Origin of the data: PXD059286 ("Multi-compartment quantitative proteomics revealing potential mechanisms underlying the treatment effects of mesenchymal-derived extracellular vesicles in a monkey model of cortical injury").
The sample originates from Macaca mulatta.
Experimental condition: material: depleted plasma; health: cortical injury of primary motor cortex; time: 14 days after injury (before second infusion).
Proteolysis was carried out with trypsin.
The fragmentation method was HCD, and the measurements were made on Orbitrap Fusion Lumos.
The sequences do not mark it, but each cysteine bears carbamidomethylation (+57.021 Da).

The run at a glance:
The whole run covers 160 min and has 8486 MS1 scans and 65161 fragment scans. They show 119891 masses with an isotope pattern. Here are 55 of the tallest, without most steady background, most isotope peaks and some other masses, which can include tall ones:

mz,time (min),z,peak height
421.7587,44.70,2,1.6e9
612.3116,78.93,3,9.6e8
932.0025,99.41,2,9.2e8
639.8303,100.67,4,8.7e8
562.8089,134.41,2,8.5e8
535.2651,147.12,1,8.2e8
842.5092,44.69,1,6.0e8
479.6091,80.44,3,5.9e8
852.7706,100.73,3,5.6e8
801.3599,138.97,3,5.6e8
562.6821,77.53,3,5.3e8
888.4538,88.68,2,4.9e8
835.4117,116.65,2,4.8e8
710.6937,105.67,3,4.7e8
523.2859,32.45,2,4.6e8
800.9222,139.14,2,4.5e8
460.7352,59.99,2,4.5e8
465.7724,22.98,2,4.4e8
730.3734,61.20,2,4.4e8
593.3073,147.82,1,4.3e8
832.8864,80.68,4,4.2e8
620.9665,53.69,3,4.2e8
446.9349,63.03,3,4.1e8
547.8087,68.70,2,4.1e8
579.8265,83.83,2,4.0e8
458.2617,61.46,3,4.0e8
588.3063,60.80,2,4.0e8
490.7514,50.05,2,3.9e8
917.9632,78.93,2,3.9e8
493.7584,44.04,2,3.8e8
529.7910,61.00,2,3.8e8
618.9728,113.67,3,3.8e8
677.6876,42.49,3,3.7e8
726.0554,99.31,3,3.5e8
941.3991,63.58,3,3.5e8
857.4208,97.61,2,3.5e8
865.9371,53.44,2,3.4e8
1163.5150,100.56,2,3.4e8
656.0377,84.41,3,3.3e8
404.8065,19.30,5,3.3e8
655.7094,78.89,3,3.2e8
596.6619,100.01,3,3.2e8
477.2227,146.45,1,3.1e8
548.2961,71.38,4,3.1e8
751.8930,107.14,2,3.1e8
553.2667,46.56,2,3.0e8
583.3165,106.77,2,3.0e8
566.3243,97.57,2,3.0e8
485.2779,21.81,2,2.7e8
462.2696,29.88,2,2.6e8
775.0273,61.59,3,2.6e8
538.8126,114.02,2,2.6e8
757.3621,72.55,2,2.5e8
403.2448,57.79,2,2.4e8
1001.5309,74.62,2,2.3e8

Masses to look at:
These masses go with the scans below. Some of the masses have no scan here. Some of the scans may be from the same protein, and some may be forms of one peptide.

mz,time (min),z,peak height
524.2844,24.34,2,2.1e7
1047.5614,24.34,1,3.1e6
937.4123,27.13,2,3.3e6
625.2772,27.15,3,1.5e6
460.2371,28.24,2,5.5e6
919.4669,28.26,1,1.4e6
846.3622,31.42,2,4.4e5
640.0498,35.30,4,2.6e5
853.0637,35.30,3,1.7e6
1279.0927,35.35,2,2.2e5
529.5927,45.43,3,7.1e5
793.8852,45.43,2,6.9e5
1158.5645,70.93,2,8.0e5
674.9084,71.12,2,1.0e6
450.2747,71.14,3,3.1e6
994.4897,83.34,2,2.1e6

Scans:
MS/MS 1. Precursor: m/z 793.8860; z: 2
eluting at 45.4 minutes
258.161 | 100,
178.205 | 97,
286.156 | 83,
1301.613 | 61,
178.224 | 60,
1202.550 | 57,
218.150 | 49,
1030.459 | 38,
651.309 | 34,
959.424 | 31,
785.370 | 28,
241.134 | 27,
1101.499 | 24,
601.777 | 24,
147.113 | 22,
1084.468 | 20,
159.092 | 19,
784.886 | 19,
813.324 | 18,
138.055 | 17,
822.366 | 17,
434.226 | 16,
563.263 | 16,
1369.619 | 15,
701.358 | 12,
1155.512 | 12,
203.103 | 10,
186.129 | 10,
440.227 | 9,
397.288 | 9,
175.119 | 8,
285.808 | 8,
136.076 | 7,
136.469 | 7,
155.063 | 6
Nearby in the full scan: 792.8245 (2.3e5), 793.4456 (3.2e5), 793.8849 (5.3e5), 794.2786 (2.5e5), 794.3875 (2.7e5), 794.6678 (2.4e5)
Likeliest peptide: WVVTAAHCVETDAK (99%)
Source protein: Coagulation factor IX (F9, F7G6J5)
Peak labels: y1 147.113 | Imm-W 159.092 | y2 218.150 | a2 258.161 | b2 286.156 | y4 434.226 | y5 563.263 | y11 2+ 601.777 | y12 2+ 651.309 | p-H2O 2+ 784.886 | p-NH3 2+ 785.370 | y7 822.366 | y8 959.424 | y9 1030.459 | y10-NH3 1084.468 | y10 1101.499 | y11 1202.550 | y12 1301.613 | b12 1369.619

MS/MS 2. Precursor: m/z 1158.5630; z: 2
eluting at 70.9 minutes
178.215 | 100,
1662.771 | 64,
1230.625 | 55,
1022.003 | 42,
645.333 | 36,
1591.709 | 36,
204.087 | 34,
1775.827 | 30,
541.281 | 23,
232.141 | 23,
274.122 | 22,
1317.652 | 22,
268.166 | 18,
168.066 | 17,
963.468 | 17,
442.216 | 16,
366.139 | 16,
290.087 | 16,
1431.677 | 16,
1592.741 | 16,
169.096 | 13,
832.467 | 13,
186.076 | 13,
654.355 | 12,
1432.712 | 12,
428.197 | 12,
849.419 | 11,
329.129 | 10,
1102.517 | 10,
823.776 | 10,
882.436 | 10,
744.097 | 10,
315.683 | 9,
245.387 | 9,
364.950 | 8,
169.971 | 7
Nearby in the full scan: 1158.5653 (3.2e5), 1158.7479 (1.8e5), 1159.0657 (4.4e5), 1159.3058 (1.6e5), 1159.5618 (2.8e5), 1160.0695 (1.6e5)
Likeliest peptide: ICPAVIACNSPGINGFP(ox)GKDGR (70%)
Source protein: Mannose-binding protein C (MBL2, A0A1D5R122), if the peptide is right
Peak labels: int PA 169.096 | y2 232.141 | int PAV 268.166 | b2 274.122 | int CPA 329.129 | int CPAV 428.197 | b4 442.216 | b5 541.281 | y6 645.333 | b6 654.355 | y8 849.419 | y9 963.468 | y20 2+ 1022.003 | y12 1230.625 | y13 1317.652 | y14 1431.677 | y15 1591.709 | y16 1662.771 | y17 1775.827

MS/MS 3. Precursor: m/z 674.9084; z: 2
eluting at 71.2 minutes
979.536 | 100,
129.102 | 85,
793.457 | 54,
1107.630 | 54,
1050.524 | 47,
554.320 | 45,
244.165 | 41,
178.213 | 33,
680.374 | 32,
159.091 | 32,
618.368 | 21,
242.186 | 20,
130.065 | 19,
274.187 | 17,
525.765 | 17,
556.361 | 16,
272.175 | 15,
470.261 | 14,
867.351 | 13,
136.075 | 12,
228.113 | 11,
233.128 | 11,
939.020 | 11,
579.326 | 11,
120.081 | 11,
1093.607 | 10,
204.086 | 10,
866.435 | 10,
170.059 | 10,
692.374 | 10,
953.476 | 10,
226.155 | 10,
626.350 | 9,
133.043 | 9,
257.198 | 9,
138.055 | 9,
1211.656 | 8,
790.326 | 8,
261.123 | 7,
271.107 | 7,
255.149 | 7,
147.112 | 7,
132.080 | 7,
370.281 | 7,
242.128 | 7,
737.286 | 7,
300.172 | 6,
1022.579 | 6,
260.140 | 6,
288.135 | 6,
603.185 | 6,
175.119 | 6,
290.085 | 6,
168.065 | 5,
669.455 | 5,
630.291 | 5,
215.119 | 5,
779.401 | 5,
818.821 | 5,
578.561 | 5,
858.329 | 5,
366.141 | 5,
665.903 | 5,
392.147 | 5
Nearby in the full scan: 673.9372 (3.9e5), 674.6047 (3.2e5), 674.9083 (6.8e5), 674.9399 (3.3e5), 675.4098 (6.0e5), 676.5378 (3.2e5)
Likeliest peptide: IKKWLTFSLGR (99%)
Source protein: Mannose-binding protein C (MBL2, A0A1D5R122)
Peak labels: Imm-F 120.081 | Imm-W 159.091 | y1 175.119 | b2 242.186 | int KK 257.198 | int WL-CO 272.175 | int WL 300.172 | b3 370.281 | y9 2+ 554.320 | b4 556.361 | y5 579.326 | y10 2+ 618.368 | p-H2O 2+ 665.903 | y6 680.374 | y7 793.457 | y8 979.536 | y9 1107.630

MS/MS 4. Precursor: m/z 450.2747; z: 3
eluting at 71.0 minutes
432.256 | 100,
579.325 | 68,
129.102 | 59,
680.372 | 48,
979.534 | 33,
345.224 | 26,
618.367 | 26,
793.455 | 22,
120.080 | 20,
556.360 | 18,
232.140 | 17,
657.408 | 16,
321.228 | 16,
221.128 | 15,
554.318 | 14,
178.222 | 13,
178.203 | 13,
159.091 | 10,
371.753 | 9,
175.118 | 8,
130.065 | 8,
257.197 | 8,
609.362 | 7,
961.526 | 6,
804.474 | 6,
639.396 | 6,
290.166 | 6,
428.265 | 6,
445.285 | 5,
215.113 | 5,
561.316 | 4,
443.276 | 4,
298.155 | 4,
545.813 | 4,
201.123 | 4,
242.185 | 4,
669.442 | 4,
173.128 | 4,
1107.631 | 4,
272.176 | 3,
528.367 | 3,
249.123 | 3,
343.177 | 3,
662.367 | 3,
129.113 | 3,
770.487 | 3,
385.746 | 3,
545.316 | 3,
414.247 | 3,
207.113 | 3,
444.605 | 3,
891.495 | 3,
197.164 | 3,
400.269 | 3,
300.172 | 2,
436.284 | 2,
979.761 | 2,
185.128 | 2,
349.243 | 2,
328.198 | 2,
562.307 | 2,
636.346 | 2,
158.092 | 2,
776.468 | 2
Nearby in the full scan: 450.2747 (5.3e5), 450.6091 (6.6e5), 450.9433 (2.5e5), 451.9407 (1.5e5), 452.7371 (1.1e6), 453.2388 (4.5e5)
Same neutral mass as scan 3, in a different charge state and at about the same time. Recurring here: scan 3's y1, y5, y6, y7, y8, y9, y9 2+ and y10 2+.
Likeliest peptide: IKKWLTFSLGR (99%)
Source protein: Mannose-binding protein C (MBL2, A0A1D5R122)
Peak labels: Imm-F 120.080 | Imm-R 129.113 | y1-NH3 158.092 | Imm-W 159.091 | int SL-CO 173.128 | y1 175.118 | int SL 201.123 | y2-NH3 215.113 | int TF-CO 221.128 | y2 232.140 | b2 242.185 | int TF 249.123 | int KK 257.197 | int WL-CO 272.176 | y5 2+ 290.166 | int WL 300.172 | y3-NH3 328.198 | y3 345.224 | b6 2+ 385.746 | y4-H2O 414.247 | int KWL 428.265 | y4 432.256 | int KKW 443.276 | a4 528.367 | y9-H2O 2+ 545.316 | y9 2+ 554.318 | b4 556.360 | y5-H2O 561.316 | y5 579.325 | y10-H2O 2+ 609.362 | y10 2+ 618.367 | y6-H2O 662.367 | b5 669.442 | y6 680.372 | b6 770.487 | y7 793.455 | y8-H2O 961.526 | y8 979.534 | y9 1107.631

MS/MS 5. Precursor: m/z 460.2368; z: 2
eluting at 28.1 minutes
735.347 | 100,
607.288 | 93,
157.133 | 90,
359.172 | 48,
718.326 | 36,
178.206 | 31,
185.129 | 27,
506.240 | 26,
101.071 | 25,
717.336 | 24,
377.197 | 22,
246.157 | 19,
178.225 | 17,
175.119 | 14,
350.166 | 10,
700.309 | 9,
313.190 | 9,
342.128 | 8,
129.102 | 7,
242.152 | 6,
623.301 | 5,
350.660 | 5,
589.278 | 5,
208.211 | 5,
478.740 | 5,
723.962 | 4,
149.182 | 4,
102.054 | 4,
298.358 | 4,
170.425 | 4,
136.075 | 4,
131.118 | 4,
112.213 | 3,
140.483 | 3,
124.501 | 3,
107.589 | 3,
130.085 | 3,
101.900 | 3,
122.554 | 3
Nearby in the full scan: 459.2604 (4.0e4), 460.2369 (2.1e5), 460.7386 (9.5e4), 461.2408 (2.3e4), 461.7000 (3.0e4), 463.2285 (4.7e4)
Likeliest peptide: ALQTEMAR (99%)
Source protein: Mannose-binding protein C (MBL2, A0A1D5R122)
Peak labels: Imm-Q 101.071 | Imm-E 102.054 | a2 157.133 | y1 175.119 | b2 185.129 | int LQ 242.152 | y2 246.157 | b3 313.190 | y6-H2O 2+ 359.172 | y3 377.197 | y4 506.240 | y5-H2O 589.278 | y5 607.288 | y6-H2O 717.336 | y6-NH3 718.326 | y6 735.347

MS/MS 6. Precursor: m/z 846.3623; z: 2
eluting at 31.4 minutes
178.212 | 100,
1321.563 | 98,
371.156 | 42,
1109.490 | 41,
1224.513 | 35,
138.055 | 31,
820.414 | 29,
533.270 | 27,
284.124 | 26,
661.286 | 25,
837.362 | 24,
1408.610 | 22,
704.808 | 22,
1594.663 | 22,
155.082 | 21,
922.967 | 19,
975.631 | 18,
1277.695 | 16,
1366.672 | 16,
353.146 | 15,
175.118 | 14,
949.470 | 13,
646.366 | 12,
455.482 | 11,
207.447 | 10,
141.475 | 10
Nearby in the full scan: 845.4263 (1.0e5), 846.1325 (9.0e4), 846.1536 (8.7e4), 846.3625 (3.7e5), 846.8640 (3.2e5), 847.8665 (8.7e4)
Likeliest peptide: PGESPDCESSLAASER (99%)
Source protein: Mannose-binding protein C (MBL2, A0A1D5R122)
Peak labels: b2 155.082 | y1 175.118 | b3 284.124 | b4-H2O 353.146 | b4 371.156 | y5 533.270 | y12 2+ 661.286 | y13 2+ 704.808 | y8 820.414 | p-H2O 2+ 837.362 | y9 949.470 | y10 1109.490 | y11 1224.513 | y12 1321.563 | y13 1408.610 | y15 1594.663

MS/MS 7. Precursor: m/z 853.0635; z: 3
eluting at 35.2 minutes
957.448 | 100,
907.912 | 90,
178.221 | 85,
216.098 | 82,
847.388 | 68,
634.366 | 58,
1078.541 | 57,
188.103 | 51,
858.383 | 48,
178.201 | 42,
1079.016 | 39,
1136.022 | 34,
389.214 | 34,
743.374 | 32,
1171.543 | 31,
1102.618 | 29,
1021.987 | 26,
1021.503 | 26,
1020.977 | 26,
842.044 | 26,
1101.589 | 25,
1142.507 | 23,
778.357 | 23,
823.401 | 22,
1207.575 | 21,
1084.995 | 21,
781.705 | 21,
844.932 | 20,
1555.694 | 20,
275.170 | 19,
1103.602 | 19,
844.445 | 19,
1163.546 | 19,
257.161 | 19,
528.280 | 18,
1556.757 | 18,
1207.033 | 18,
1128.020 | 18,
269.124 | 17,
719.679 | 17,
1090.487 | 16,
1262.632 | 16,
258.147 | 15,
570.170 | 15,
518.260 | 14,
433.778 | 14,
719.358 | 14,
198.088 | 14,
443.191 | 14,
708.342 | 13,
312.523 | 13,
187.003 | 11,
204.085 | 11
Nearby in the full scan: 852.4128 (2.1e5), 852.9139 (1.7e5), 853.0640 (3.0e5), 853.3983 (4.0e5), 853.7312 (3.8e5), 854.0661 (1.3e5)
Likeliest peptide: NTADNKVVCSCTEGYRLAENQK (90%)
Source protein: Coagulation factor IX (F9, F7G6J5)
Peak labels: a2 188.103 | b2-H2O 198.088 | b2 216.098 | y2-H2O 257.161 | y2-NH3 258.147 | b3-H2O 269.124 | y2 275.170 | y3 389.214 | int AENQ 443.191 | y4 518.260 | b7 743.374 | y13 2+ 778.357 | p-NH3 3+ 847.388 | y14 2+ 858.383 | y15 2+ 907.912 | y16 2+ 957.448 | y17 2+ 1021.503 | b19 2+ 1084.995 | y19 2+ 1136.022 | y20 2+ 1171.543 | y13 1555.694

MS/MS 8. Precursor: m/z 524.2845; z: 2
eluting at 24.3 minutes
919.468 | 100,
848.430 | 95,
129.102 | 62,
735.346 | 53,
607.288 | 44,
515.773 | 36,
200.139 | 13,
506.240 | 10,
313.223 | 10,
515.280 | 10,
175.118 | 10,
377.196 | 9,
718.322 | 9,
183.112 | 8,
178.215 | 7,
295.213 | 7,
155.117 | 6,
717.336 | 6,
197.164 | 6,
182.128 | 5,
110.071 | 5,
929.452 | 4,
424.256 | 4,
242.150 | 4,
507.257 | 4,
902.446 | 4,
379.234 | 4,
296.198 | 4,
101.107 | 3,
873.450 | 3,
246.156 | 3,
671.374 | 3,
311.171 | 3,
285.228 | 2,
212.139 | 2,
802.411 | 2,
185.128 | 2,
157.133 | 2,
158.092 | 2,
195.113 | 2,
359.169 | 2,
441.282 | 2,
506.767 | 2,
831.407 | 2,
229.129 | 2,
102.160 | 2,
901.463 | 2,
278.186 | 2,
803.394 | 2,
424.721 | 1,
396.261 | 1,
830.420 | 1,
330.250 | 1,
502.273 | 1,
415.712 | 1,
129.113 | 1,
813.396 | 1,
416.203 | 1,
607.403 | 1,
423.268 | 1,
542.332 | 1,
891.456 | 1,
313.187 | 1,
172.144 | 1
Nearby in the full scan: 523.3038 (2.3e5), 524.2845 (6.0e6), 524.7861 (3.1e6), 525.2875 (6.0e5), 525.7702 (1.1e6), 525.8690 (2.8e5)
Relative to scan 5, the neutral mass is about 128.10 Da heavier. Recurring here: scan 5's y1, y2, y3, y4, y5 and y6. Shifted by that mass: scan 5's b2 to 313.223 (b3 here), b3 to 441.282 (b4 here).
Likeliest peptide: KALQTEMAR (99%)
Source protein: Mannose-binding protein C (MBL2, A0A1D5R122)
Peak labels: a1 101.107 | Imm-R 129.113 | int AL-CO 157.133 | y1-NH3 158.092 | a2 172.144 | y1 175.118 | b2-H2O 182.128 | b2-NH3 183.112 | int AL 185.128 | b2 200.139 | b4-H2O 2+ 212.139 | y2-NH3 229.129 | int LQ 242.150 | y2 246.156 | a3 285.228 | b3-H2O 295.213 | b3-NH3 296.198 | int ALQ 313.187 | b3 313.223 | y6-H2O 2+ 359.169 | y3 377.196 | y7-H2O 2+ 415.712 | y7-NH3 2+ 416.203 | b4-H2O 423.268 | b4-NH3 424.256 | y7 2+ 424.721 | b4 441.282 | y4 506.240 | p-H2O 2+ 515.280 | p-NH3 2+ 515.773 | b5 542.332 | y5 607.288 | b6 671.374 | y6-H2O 717.336 | y6-NH3 718.322 | y6 735.346 | b7 802.411 | y7-H2O 830.420 | y7-NH3 831.407 | y7 848.430 | b8 873.450 | y8-H2O 901.463 | y8-NH3 902.446 | y8 919.468

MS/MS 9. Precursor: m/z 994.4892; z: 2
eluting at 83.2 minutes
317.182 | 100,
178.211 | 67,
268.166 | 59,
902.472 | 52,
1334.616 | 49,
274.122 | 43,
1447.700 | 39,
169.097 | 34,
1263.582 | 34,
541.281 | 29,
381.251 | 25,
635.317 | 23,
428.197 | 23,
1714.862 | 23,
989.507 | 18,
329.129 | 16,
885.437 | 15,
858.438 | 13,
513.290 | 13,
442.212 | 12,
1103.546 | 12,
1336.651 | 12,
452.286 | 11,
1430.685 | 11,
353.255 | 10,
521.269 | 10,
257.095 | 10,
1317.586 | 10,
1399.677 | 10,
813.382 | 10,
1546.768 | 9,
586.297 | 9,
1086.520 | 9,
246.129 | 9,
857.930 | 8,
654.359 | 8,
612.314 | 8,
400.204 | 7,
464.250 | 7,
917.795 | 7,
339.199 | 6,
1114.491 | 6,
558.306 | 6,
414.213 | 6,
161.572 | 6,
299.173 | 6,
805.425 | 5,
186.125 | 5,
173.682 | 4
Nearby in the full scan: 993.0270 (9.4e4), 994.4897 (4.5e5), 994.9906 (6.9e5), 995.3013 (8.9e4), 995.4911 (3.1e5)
Likeliest peptide: ICPAVIACNSPGINGFP(ox)GK (75%)
Source protein: Mannose-binding protein C (MBL2, A0A1D5R122), if the peptide is right
Peak labels: int PA 169.097 | y2-H2O 186.125 | a2 246.129 | int PAV 268.166 | b2 274.122 | y3-H2O 299.173 | y3 317.182 | int CPA 329.129 | int PAVI 381.251 | int CPAV 428.197 | b4 442.212 | int PAVIA 452.286 | y4 464.250 | a5 513.290 | y5 521.269 | b5 541.281 | int PGINGF 586.297 | int PAVIAC 612.314 | y6 635.317 | b6 654.359 | y8 805.425 | y17 2+ 857.930 | y17 2+ isotope 858.438 | b8 885.437 | y9 902.472 | y10 989.507 | b10 1086.520 | y11 1103.546 | y12 1263.582 | y13-NH3 1317.586 | y13 1334.616 | b13-NH3 1336.651 | y14-NH3 1430.685 | y14 1447.700 | y15 1546.768 | y17 1714.862

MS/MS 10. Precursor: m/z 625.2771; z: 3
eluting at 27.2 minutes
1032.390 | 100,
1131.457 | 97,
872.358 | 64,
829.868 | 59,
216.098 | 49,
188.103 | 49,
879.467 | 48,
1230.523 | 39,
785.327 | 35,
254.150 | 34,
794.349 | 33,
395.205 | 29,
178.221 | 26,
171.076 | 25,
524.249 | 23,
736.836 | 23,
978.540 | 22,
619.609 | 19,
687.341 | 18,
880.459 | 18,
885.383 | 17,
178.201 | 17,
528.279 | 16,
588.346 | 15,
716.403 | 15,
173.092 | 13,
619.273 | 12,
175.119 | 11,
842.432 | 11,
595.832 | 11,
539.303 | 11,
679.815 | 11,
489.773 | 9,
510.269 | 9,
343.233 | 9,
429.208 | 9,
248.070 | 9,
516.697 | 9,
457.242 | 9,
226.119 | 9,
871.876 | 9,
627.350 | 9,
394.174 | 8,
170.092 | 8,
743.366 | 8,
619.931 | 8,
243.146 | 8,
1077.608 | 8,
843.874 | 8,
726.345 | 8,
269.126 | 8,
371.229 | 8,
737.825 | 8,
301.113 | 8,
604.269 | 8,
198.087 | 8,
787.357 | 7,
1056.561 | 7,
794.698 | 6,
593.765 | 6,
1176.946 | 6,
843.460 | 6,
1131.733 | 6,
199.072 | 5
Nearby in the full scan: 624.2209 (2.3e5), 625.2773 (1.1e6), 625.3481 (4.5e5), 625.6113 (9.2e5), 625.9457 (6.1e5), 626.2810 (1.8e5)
Relative to scan 7, this peptide measures about 683.36 Da lighter. Recurring here: scan 7's b2 and b7. Shifted by that mass, divided by the ion's charge: that scan's y14 2+ to 516.697 (y8 2+ here), y17 2+ to 679.815 (y11 2+ here), y19 2+ to 794.349 (y13 2+ here), y20 2+ to 829.868 (y14 2+ here).
Likeliest peptide: NTADNKVVCSCTEGYR (99%)
Source protein: Coagulation factor IX (F9, F7G6J5)
Peak labels: y1 175.119 | a2 188.103 | b2-H2O 198.087 | b2-NH3 199.072 | b2 216.098 | int NK 243.146 | int CS 248.070 | b3-H2O 269.126 | int ADN 301.113 | y3 395.205 | int ADNK 429.208 | int DNKV 457.242 | y8 2+ 516.697 | y4 524.249 | p-H2O 3+ 619.273 | p-H2O 3+ isotope 619.609 | y11 2+ 679.815 | b7-NH3 726.345 | y12 2+ 736.836 | b7 743.366 | y6 785.327 | y13 2+ 794.349 | y14 2+ 829.868 | b8 842.432 | y15-NH3 2+ 871.876 | y7 872.358 | y8 1032.390 | y9 1131.457 | y10 1230.523
Looks chimeric with: ATVVYQGERVK (2+, m/z 625.35): b2 173.092 | b4 371.229 | y5 588.346 | y6 716.403 | y7 879.467 | y8 978.540 | y9 1077.608

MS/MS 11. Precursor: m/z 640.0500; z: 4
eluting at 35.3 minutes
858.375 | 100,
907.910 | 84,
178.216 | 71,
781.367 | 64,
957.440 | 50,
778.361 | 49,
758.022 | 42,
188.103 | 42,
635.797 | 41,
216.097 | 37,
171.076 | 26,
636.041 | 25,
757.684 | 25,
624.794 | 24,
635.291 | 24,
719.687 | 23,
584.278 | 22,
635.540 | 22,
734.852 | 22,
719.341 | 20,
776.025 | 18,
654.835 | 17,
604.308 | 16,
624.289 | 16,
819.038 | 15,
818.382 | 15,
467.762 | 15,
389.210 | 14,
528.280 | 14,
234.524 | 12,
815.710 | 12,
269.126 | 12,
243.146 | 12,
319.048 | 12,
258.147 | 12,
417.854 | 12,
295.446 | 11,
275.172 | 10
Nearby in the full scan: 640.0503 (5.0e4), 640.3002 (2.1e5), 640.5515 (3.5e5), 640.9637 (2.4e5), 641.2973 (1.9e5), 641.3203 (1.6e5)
The same neutral mass as scan 7, in a different charge state and at about the same time. The peaks in common include scan 7's b2, y2, y3, y13 2+, y14 2+, y15 2+ and y16 2+.
Likeliest peptide: NTADNKVVCSCTEGYRLAENQK (99%)
Source protein: Coagulation factor IX (F9, F7G6J5)
Peak labels: a2 188.103 | b2 216.097 | int NK 243.146 | y2-NH3 258.147 | b3-H2O 269.126 | y2 275.172 | y3 389.210 | y10 2+ 604.308 | p-H2O 4+ 635.540 | p-NH3 4+ 635.797 | y11 2+ 654.835 | y18 3+ 719.341 | y12 2+ 734.852 | y19 3+ 757.684 | y19 3+ isotope 758.022 | y13 2+ 778.361 | y20 3+ 781.367 | y14 2+ 858.375 | y15 2+ 907.910 | y16 2+ 957.440

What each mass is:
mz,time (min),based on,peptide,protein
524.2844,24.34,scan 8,KALQTEMAR,MBL2
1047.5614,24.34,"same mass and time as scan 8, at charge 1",KALQTEMAR,MBL2
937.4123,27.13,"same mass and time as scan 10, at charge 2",NTADNKVVCSCTEGYR,Coagulation factor IX (F7G6J5)
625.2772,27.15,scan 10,NTADNKVVCSCTEGYR,Coagulation factor IX (F7G6J5)
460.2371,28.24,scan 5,ALQTEMAR,MBL2
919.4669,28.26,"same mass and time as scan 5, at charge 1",ALQTEMAR,MBL2
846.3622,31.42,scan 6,PGESPDCESSLAASER,MBL2
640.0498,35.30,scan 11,NTADNKVVCSCTEGYRLAENQK,Coagulation factor IX (F7G6J5)
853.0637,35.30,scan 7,NTADNKVVCSCTEGYRLAENQK,Coagulation factor IX (F7G6J5)
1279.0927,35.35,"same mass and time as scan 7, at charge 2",NTADNKVVCSCTEGYRLAENQK,Coagulation factor IX (F7G6J5)
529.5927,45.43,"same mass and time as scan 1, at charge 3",WVVTAAHCVETDAK,Coagulation factor IX (F7G6J5)
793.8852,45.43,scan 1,WVVTAAHCVETDAK,Coagulation factor IX (F7G6J5)
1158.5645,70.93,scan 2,ICPAVIACNSPGINGFP(ox)GKDGR (uncertain),"MBL2, if the peptide is right"
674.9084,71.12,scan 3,IKKWLTFSLGR,MBL2
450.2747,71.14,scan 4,IKKWLTFSLGR,MBL2
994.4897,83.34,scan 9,ICPAVIACNSPGINGFP(ox)GK (uncertain),"MBL2, if the peptide is right"

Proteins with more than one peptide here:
- Scans 1, 7, 10 and 11: 3 peptides of Coagulation factor IX (F9, F7G6J5). These scans cover residues 147-168 and 261-274 of its 461 residues.
- Scans 3, 4, 5, 6 and 8: 4 peptides of Mannose-binding protein C (MBL2, A0A1D5R122). These scans cover residues 104-139 of its 255 residues. Scans 2 and 9 may belong here too.